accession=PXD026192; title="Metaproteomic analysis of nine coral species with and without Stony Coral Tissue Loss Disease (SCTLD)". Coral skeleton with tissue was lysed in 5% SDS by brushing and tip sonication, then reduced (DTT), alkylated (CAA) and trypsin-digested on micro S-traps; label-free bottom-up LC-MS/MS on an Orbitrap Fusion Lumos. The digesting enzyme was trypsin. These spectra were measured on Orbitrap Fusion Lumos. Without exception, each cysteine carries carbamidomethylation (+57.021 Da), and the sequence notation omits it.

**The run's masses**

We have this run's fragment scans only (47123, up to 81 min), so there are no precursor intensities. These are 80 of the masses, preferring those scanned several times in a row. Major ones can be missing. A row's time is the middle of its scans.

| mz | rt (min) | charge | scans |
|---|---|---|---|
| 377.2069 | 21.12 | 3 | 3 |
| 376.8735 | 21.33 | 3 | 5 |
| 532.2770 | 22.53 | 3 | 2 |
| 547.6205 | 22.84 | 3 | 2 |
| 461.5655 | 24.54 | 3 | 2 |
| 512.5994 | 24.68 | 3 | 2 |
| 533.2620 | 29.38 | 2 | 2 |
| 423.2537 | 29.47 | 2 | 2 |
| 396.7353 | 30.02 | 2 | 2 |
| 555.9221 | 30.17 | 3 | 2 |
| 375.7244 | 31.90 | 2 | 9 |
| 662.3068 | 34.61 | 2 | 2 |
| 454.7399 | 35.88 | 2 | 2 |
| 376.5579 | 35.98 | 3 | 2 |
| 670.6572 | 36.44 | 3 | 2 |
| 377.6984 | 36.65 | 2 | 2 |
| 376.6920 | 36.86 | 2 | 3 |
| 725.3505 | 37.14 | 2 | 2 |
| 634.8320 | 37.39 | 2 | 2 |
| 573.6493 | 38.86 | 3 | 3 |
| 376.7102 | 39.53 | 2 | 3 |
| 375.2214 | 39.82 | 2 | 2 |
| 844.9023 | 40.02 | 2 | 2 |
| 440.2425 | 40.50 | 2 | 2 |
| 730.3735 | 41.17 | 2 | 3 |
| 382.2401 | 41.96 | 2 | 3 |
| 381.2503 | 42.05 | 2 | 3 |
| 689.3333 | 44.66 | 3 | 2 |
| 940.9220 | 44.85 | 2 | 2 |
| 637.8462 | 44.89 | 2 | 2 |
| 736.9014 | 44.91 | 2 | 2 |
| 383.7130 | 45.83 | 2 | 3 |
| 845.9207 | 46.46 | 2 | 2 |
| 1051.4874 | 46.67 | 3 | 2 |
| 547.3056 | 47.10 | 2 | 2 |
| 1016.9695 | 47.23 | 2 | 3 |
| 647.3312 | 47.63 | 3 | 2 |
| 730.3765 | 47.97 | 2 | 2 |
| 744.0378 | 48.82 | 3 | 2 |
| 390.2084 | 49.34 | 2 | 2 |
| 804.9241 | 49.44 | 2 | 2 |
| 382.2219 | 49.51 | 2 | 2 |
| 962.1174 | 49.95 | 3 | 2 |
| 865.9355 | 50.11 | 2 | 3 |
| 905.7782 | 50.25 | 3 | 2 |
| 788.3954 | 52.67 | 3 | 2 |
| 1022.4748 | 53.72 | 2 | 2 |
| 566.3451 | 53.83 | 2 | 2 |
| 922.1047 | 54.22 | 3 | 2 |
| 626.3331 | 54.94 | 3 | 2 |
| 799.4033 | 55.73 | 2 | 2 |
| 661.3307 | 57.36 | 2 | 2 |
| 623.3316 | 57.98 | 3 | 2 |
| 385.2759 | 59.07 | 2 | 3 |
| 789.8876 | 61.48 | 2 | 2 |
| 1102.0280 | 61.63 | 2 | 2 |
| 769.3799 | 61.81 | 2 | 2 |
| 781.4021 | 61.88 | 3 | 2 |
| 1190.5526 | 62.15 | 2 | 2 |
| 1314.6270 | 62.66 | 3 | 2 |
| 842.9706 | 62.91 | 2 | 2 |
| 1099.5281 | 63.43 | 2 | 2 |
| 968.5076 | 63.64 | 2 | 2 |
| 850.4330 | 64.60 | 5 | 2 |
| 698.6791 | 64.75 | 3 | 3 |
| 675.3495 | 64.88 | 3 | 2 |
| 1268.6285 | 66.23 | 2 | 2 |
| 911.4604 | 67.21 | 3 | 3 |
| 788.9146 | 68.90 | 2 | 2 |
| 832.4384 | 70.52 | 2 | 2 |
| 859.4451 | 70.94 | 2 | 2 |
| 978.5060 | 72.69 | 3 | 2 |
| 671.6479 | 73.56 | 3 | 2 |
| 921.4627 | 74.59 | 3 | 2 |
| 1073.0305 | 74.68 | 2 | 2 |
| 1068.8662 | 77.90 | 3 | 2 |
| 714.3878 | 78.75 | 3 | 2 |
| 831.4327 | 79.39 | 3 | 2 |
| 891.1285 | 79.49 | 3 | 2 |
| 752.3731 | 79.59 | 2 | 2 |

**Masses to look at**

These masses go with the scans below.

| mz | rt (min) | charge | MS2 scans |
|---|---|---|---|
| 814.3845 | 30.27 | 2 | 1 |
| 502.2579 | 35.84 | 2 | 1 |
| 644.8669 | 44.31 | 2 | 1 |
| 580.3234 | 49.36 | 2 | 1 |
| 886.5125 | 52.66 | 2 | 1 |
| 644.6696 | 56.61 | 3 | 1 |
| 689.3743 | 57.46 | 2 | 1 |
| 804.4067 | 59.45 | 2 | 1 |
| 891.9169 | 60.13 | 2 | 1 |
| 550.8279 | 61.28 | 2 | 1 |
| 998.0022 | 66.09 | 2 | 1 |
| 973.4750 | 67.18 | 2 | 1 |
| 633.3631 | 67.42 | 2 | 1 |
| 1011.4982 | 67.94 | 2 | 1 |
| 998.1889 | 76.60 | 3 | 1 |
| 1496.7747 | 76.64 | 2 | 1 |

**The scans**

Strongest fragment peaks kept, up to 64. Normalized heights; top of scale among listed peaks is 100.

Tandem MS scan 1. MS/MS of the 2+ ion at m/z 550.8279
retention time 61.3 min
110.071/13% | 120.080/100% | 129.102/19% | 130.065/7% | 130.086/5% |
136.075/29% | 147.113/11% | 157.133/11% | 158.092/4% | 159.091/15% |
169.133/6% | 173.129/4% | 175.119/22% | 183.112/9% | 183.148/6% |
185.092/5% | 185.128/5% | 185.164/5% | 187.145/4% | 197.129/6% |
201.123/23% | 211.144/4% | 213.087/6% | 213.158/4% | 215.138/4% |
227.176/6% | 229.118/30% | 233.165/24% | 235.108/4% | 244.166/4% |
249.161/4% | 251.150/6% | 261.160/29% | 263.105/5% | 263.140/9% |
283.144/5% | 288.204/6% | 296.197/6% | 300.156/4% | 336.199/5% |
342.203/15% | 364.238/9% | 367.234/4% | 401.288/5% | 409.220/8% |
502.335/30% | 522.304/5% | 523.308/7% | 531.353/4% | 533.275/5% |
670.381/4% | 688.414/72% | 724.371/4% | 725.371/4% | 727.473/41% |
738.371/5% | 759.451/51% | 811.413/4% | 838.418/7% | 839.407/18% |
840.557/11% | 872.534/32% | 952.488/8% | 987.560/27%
Call: LDLAWTLLR
Confidence in the match: 0.99
Assigned peaks:
y1-NH3	158.092
Imm-W	159.091
y1	175.119
a2	201.123
b2	229.118
y2	288.204
DLA internal	300.156
y5-NH3²⁺	336.199
b3	342.203
y3	401.288
y4	502.335
y5	688.414
y6	759.451
y7	872.534
y8	987.560

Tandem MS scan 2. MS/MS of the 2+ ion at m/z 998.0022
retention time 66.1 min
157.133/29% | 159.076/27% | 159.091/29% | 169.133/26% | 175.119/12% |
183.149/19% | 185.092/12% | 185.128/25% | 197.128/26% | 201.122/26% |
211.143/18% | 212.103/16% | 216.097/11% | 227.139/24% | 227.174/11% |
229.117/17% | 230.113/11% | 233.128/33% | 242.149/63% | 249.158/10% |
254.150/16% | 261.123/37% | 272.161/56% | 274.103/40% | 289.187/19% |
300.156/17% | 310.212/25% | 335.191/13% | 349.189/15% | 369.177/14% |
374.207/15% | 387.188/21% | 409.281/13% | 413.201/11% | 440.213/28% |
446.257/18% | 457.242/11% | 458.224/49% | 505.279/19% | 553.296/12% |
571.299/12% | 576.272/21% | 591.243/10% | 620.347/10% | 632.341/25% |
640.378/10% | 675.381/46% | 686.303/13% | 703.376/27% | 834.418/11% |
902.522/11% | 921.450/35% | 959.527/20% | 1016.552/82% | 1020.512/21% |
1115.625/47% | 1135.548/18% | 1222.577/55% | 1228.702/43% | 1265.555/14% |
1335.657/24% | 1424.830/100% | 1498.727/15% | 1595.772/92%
Call: none found

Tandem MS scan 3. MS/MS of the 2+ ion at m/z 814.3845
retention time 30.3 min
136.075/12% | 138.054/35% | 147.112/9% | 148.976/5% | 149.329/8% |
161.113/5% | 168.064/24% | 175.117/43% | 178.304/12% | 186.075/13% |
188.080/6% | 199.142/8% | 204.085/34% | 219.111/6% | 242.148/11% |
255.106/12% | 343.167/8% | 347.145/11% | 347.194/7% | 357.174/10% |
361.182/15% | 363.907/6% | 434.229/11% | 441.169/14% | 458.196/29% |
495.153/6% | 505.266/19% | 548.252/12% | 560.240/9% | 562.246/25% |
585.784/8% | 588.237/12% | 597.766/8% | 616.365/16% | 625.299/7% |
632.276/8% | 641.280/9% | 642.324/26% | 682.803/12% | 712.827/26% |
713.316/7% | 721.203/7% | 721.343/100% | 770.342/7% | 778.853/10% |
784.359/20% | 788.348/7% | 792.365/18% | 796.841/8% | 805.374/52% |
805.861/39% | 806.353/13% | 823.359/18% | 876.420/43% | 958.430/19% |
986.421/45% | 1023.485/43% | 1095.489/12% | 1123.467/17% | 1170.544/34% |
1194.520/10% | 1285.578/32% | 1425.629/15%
Call: ADRN(+0.98)FFAYHASTAR
Confidence in the match: 0.99
Assigned peaks:
Imm-Y	136.075
y1	175.117
FA internal	219.111
b3	343.167
y3	347.194
y4	434.229
b4-NH3	441.169
b4	458.196
y5	505.266
b9²⁺	562.246
y10²⁺	585.784
b5-NH3	588.237
b10²⁺	597.766
y6-NH3	625.299
b11-H2O²⁺	632.276
b11²⁺	641.280
y6	642.324
b12-H2O²⁺	682.803
y12-NH3²⁺	712.827
y12²⁺	721.343
y13-NH3²⁺	770.342
y13²⁺	778.853
y7-NH3	788.348
precursor-H2O²⁺	805.374
precursor-NH3²⁺	805.861
b7	823.359
y8	876.420
a8	958.430
b8	986.421
y9	1023.485
a9	1095.489
b9	1123.467
y10	1170.544
b10	1194.520
y11	1285.578

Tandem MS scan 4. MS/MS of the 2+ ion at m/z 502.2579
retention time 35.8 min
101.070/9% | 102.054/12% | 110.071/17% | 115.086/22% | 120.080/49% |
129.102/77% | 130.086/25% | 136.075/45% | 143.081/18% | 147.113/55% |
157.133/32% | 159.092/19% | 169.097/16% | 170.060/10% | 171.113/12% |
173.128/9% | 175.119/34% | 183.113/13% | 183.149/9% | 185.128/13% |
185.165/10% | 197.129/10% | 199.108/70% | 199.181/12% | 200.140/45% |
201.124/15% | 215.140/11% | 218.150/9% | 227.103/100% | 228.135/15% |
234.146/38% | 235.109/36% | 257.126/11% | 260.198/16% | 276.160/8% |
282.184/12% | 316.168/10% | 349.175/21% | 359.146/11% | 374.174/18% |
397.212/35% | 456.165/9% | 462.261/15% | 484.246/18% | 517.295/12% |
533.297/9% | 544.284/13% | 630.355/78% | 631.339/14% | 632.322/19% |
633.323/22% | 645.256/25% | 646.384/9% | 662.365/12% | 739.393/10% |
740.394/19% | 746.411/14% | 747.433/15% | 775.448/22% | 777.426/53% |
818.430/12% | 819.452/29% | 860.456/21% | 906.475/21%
Call: PEFPAIDSK
Confidence in the match: 0.99
Assigned peaks:
Imm-E	102.054
Imm-F	120.080
y1-H2O	129.102
y1-NH3	130.086
y1	147.113
a2	199.108
b2	227.103
y2	234.146
PAI internal	282.184
FPA internal	316.168
y3	349.175
b3	374.174
PAID internal	397.212
y4	462.261
PAIDS internal	484.246
y5	533.297
y6	630.355
y7	777.426
y8	906.475

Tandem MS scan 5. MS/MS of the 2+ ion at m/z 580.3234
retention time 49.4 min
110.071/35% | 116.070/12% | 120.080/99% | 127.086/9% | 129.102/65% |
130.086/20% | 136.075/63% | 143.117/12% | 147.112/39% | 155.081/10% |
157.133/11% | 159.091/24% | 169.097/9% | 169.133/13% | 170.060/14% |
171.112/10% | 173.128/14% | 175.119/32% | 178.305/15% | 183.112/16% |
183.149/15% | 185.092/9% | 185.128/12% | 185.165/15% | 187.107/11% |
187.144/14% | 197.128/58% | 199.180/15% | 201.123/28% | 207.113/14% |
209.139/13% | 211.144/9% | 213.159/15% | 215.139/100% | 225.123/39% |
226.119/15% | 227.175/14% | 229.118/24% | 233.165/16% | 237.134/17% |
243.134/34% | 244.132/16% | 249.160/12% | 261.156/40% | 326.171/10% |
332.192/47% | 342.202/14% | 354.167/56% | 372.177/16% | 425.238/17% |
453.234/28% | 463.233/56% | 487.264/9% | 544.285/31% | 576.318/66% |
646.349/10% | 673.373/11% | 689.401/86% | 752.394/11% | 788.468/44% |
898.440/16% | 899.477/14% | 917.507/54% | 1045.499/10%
Call: ELEVLLMANK
Confidence in the match: 0.99
Assigned peaks:
y1-H2O	129.102
y1-NH3	130.086
y1	147.112
VL-CO internal	185.165
LL-CO internal	199.180
EV-CO internal	201.123
VL internal	213.159
a2	215.139
b2-H2O	225.123
LL internal	227.175
EV internal	229.118
b2	243.134
y2-NH3	244.132
y2	261.156
y3	332.192
LEV internal	342.202
b3-H2O	354.167
b3	372.177
b4-H2O	453.234
y4	463.233
y5	576.318
y6	689.401
y7	788.468
y8	917.507

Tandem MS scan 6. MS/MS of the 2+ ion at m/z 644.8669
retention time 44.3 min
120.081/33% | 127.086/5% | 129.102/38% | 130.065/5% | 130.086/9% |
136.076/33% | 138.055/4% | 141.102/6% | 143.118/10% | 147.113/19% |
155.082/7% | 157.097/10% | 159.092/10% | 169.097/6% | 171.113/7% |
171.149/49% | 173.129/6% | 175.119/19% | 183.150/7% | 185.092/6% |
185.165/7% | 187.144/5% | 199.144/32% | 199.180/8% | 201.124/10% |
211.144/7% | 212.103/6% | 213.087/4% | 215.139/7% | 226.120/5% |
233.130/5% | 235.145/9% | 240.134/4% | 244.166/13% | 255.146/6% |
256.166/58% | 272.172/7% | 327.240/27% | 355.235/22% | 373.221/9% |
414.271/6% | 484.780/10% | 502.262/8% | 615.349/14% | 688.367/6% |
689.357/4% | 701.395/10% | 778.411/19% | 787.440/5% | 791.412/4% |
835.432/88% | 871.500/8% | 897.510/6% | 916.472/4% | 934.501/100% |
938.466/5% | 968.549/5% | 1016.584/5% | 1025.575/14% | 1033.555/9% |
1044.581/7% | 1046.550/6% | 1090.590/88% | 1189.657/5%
Call: VVGVVGYIETPR
Confidence in the match: 0.99
Assigned peaks:
VG-CO internal	129.102
Imm-Y	136.076
VG internal	157.097
a2	171.149
y1	175.119
b2	199.144
y2-NH3	255.146
b3	256.166
y2	272.172
a4	327.240
b4	355.235
y3	373.221
y4	502.262
y5	615.349
y6	778.411
y7	835.432
y8	934.501
y10	1090.590
y11	1189.657

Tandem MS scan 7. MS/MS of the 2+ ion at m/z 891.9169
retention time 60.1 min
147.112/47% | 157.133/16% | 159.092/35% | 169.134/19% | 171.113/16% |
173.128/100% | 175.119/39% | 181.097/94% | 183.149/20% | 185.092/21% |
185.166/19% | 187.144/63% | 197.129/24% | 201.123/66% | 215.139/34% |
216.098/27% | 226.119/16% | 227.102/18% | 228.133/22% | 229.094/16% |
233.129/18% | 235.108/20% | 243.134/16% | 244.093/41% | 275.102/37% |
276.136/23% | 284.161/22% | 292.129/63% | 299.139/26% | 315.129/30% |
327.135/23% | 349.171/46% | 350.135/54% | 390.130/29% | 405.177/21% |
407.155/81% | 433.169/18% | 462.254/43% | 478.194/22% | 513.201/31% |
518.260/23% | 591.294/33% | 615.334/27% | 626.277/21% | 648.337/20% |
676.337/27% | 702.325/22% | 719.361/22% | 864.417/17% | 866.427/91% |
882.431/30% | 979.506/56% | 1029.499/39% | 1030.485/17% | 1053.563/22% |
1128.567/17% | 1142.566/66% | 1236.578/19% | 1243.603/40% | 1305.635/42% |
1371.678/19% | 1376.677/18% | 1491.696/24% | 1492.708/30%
Call: YQDAYYIFQELSDK
Confidence in the match: 0.99
Assigned peaks:
y1	147.112
b2-NH3	275.102
b2	292.129
QDA internal	315.129
y3	349.171
DAY internal	350.135
b3-NH3	390.130
FQE internal	405.177
b3	407.155
y4	462.254
b4	478.194
DAYY internal	513.201
IFQE internal	518.260
y5	591.294
y6-NH3	702.325
y6	719.361
y7	866.427
y8	979.506
y9	1142.566
y10	1305.635
y11	1376.677
y12	1491.696
y12+i	1492.708

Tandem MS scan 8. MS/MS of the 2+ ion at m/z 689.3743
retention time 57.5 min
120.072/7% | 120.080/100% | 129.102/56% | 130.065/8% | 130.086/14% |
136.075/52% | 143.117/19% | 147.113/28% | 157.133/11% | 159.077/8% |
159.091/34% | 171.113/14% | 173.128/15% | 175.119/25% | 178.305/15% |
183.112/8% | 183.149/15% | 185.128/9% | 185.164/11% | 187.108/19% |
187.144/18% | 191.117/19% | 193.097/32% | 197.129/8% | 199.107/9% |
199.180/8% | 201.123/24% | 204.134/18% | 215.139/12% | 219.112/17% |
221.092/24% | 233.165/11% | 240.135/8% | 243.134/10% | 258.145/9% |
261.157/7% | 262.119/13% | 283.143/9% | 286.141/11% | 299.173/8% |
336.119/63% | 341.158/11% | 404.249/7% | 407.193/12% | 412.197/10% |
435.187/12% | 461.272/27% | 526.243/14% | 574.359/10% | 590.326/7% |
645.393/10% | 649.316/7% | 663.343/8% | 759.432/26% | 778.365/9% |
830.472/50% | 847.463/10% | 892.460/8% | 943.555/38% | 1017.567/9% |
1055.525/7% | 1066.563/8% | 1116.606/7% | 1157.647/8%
Call: GYDVIANAIGSLGK
Confidence in the match: 0.40
Alternatives: GYDIVANAIGSLGK (prob. 0.35)
Assigned peaks for the leading candidate:
y1-H2O	129.102
y1-NH3	130.086
Imm-Y	136.075
y1	147.113
y2-NH3	187.108
a2	193.097
y2	204.134
b2	221.092
IGS-H2O internal	240.135
IGS internal	258.145
IAN internal	299.173
b3	336.119
y4	404.249
a4	407.193
b4	435.187
y5	461.272
y6	574.359
y7	645.393
y8	759.432
y9	830.472
y10	943.555
y12	1157.647

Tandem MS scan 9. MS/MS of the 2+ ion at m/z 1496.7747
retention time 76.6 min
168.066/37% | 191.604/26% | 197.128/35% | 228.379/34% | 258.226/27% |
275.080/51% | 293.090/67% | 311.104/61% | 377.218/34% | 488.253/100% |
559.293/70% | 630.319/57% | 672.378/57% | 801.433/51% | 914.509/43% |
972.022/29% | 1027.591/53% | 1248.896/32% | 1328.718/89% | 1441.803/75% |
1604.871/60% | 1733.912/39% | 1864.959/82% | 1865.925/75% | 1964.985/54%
Call: IASGAPVYQAAVMEYLTAEILELAGNAAR
Confidence in the match: 0.90
Assigned peaks:
PV internal	197.128
y5	488.253
y6	559.293
y7	672.378
y8	801.433
y9	914.509
y10	1027.591
y13	1328.718
y14	1441.803
y15	1604.871
y16	1733.912
y17	1864.959

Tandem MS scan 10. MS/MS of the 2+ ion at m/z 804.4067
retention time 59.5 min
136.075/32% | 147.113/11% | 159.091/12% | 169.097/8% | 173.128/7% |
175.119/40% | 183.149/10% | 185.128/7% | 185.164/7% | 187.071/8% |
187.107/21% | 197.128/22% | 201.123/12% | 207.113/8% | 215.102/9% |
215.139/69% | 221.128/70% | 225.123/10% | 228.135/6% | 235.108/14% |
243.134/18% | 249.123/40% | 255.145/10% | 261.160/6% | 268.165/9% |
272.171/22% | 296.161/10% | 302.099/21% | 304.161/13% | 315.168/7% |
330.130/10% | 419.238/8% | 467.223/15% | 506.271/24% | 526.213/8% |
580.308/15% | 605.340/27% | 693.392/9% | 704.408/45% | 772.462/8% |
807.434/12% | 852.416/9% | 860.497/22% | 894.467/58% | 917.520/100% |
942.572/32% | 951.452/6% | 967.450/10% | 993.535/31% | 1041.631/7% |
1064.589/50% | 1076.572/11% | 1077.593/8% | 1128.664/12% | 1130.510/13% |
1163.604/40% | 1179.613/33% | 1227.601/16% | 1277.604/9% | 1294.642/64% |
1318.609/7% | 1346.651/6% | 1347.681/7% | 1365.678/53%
Call: EIADDFGGVVVSFPR
Confidence in the match: 0.99
Assigned peaks:
VS-H2O internal	169.097
y1	175.119
IA internal	185.128
AD internal	187.071
VS internal	187.107
SF-CO internal	207.113
a2	215.139
b2-H2O	225.123
SF internal	235.108
b2	243.134
y2-NH3	255.145
y2	272.171
b3-H2O	296.161
ADD internal	302.099
y3	419.238
y4	506.271
b5-H2O	526.213
y5	605.340
y6	704.408
y8	860.497
y9	917.520
y10	1064.589
y11	1179.613
y12-NH3	1277.604
y12	1294.642
y13	1365.678

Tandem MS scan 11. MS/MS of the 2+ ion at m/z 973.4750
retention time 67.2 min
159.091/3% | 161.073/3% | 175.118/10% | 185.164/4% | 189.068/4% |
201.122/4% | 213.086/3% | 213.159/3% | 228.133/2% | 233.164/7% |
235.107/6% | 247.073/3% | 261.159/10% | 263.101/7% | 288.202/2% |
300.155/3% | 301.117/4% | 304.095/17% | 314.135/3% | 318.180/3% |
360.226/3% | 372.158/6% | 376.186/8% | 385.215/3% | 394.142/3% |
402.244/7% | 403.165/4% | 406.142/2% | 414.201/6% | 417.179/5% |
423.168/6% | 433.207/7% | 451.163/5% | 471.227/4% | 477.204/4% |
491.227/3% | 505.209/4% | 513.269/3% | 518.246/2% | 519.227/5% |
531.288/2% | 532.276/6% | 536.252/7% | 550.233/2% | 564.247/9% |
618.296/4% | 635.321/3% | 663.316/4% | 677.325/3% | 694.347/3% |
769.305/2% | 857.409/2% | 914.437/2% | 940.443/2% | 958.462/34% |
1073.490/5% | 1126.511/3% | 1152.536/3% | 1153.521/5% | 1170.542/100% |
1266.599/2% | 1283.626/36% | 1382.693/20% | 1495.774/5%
Call: GMDFLVIPDTYYENLR
Confidence in the match: 0.99
Assigned peaks:
a2	161.073
y1	175.118
LV-CO internal	185.164
b2	189.068
PD internal	213.086
LV internal	213.159
NL internal	228.133
FL-CO internal	233.164
DF-CO internal	235.107
MD internal	247.073
FL internal	261.159
DF internal	263.101
y2	288.202
b3	304.095
PDT internal	314.135
FLV internal	360.226
DFL internal	376.186
y3-NH3	385.215
MDF internal	394.142
y3	402.244
a4	423.168
b4	451.163
y4	531.288
a5	536.252
b5	564.247
a6	635.321
b6	663.316
y5-NH3	677.325
y5	694.347
PDTYYE internal	769.305
y6	857.409
y7-H2O	940.443
y7	958.462
y8	1073.490
y9-H2O	1152.536
y9-NH3	1153.521
y9	1170.542
y10-NH3	1266.599
y10	1283.626
y11	1382.693
y12	1495.774

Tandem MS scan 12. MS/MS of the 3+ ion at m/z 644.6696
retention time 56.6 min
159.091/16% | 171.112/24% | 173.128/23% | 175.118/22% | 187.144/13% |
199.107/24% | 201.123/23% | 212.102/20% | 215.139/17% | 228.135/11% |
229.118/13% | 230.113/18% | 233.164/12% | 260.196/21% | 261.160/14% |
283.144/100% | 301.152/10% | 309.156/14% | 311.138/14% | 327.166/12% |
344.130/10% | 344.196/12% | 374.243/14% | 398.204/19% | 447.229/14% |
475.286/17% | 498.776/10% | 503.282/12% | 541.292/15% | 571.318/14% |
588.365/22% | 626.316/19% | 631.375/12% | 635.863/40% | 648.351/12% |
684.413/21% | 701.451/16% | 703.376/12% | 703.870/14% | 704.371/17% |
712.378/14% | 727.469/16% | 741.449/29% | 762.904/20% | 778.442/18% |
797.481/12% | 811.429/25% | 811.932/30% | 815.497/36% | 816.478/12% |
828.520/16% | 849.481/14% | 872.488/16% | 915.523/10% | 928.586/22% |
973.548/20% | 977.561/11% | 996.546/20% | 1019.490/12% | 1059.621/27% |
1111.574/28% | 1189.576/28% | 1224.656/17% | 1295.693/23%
Call: YFPTQALN(+0.98)FAFKDQIK
Confidence in the match: 0.99
Assigned peaks:
y2	260.196
a2	283.144
TQA internal	301.152
PTQ-H2O internal	309.156
b2	311.138
PTQ internal	327.166
PTQA internal	398.204
y8²⁺	498.776
y4	503.282
y14³⁺	541.292
PTQALN(+0.98) internal	626.316
y5	631.375
y11²⁺	648.351
y12-H2O²⁺	703.376
y12-NH3²⁺	703.870
y12-NH3²⁺+i	704.371
y12²⁺	712.378
y13²⁺	762.904
y6	778.442
y14²⁺	811.429
y14²⁺+i	811.932
y7	849.481
y8	996.546
y9	1111.574
y10	1224.656
y11	1295.693

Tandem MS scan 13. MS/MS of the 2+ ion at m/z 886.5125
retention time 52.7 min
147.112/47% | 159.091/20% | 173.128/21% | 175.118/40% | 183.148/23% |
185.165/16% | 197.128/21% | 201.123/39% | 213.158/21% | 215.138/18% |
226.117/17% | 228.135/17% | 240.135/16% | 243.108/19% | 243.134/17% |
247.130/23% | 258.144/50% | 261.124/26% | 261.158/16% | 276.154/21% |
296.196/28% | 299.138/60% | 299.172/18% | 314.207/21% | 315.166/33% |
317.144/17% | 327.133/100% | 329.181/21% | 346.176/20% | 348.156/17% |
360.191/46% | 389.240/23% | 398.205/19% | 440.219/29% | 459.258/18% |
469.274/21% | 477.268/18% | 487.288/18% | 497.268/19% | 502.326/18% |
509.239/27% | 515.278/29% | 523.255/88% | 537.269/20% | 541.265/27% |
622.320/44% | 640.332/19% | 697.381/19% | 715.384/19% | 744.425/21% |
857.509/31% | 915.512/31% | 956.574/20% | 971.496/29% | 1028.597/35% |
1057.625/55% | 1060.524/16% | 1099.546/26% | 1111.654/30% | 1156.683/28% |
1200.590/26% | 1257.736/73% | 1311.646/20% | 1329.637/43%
Call: KADTVTVTVINQLLEK
Confidence in the match: 0.99
Assigned peaks:
y1	147.112
y2-H2O	258.144
y2	276.154
TVI-H2O internal	296.196
TVI internal	314.207
b3	315.166
y3	389.240
b4-H2O	398.205
INQL internal	469.274
a5	487.288
b5-H2O	497.268
y4	502.326
b5	515.278
b7-H2O	697.381
b7	715.384
y6	744.425
y7	857.509
b9	915.512
y8	956.574
b10	1028.597
y9	1057.625
y10	1156.683
y11	1257.736

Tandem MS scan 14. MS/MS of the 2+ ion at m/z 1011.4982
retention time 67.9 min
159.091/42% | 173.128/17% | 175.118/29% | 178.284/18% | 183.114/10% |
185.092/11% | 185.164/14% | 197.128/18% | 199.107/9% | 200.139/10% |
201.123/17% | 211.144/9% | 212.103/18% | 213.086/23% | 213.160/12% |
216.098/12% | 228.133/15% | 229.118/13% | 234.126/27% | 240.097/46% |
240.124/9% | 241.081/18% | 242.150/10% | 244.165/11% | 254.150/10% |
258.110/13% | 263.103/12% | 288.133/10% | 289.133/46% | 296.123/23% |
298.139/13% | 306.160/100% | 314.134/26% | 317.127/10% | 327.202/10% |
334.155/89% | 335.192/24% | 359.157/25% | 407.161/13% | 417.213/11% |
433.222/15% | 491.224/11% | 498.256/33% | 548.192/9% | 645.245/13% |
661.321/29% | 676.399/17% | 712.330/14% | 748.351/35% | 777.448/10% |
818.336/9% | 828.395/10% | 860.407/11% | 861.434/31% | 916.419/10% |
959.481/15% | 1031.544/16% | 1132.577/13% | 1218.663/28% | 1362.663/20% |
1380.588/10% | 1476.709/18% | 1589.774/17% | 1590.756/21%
Call: WFVLDDNTGLLSYYTSK
Confidence in the match: 0.99
Assigned peaks:
Imm-W	159.091
a2	306.160
b2	334.155
y3	335.192
b3	433.222
y4	498.256
y5	661.321
y6	748.351
y7	861.434
y9	1031.544
y10	1132.577
y14	1589.774

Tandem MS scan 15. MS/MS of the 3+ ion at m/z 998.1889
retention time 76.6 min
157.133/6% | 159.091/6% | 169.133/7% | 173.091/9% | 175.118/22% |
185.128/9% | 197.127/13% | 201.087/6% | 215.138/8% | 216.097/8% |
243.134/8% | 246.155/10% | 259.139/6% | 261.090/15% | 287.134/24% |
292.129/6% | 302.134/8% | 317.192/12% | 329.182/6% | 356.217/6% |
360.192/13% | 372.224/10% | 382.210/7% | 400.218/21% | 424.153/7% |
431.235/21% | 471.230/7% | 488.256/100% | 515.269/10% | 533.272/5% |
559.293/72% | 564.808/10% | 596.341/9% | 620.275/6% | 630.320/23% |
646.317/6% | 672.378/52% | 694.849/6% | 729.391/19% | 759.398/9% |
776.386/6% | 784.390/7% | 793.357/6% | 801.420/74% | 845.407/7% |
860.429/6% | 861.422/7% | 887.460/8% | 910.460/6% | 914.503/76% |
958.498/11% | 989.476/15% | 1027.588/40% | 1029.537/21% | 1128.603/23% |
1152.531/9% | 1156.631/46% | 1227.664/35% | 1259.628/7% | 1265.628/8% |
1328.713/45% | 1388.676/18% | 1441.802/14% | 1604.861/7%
The same neutral mass as scan 9, in a different charge state and at about the same time. The peaks in common include scan 9's y6, y7, y8, y9, y10, y13, y14 and y15.
Call: IASGAPVYQAAVMEYLTAEILELAGNAAR
Confidence in the match: 0.99
Assigned peaks:
a2	157.133
PV-CO internal	169.133
TA internal	173.091
y1	175.118
b2	185.128
PV internal	197.127
AE internal	201.087
LT internal	215.138
ASG internal	216.097
EI internal	243.134
y2	246.155
ME internal	261.090
ASGA internal	287.134
YQ internal	292.129
TAE internal	302.134
y3	317.192
b4	329.182
EIL internal	356.217
PVY internal	360.192
a5	372.224
b5-H2O	382.210
b5	400.218
MEY internal	424.153
y4	431.235
y5-NH3	471.230
y5	488.256
y6	559.293
b7	596.341
PVYQAA internal	630.320
y7	672.378
b8	759.398
y8-NH3	784.390
y8	801.420
b9	887.460
y9	914.503
b10	958.498
y10	1027.588
b11	1029.537
b12	1128.603
y11	1156.631
y12	1227.664
y13	1328.713
b14	1388.676
y14	1441.802
y15	1604.861

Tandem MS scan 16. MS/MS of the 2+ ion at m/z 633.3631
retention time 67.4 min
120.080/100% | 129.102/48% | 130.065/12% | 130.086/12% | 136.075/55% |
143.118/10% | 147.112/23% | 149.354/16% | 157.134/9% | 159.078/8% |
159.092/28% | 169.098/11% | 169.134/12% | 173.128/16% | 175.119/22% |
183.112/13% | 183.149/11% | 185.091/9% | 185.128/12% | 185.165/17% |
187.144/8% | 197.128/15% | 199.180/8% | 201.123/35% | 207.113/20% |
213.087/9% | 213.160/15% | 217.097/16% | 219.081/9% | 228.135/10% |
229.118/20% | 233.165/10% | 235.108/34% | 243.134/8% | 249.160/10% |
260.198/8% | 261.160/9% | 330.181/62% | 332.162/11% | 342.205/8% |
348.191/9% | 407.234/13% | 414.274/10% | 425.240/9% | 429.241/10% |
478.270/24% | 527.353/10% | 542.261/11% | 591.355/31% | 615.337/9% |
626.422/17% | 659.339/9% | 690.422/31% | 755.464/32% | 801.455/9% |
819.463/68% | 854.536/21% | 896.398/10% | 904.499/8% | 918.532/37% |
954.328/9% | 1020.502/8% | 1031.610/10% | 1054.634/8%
Call: FSLVEVIAM(+15.99)IK
Confidence in the match: 0.99
Assigned peaks:
Imm-F	120.080
y1-H2O	129.102
y1-NH3	130.086
y1	147.112
IA-CO internal	157.134
SL-CO internal	173.128
SL-H2O internal	183.112
IA internal	185.128
LV-CO internal	185.165
SL internal	201.123
a2	207.113
LV internal	213.160
b2-H2O	217.097
AM(+15.99) internal	219.081
VE internal	229.118
b2	235.108
y2	260.198
b3-H2O	330.181
IAM(+15.99) internal	332.162
LVE internal	342.205
b3	348.191
y3	407.234
y4-CH4SO	414.274
y4	478.270
y5-CH4SO	527.353
y5	591.355
y6-CH4SO	626.422
y6	690.422
y7-CH4SO	755.464
y7-H2O	801.455
y7	819.463
y8-CH4SO	854.536
y8	918.532
y9	1031.610

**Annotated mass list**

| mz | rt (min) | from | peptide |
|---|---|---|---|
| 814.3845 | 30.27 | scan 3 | ADRN(+0.98)FFAYHASTAR |
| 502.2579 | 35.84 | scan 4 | PEFPAIDSK |
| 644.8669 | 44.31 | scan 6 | VVGVVGYIETPR |
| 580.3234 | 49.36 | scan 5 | ELEVLLMANK |
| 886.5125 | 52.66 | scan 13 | KADTVTVTVINQLLEK |
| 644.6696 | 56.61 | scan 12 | YFPTQALN(+0.98)FAFKDQIK |
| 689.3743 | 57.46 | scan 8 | GYDVIANAIGSLGK (only a guess) |
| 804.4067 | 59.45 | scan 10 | EIADDFGGVVVSFPR |
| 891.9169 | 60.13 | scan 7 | YQDAYYIFQELSDK |
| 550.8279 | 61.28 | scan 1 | LDLAWTLLR |
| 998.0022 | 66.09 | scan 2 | unknown |
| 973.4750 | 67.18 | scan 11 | GMDFLVIPDTYYENLR |
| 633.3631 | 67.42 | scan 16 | FSLVEVIAM(+15.99)IK |
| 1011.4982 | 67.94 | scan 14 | WFVLDDNTGLLSYYTSK |
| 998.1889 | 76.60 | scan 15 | IASGAPVYQAAVMEYLTAEILELAGNAAR |
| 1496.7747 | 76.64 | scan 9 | IASGAPVYQAAVMEYLTAEILELAGNAAR |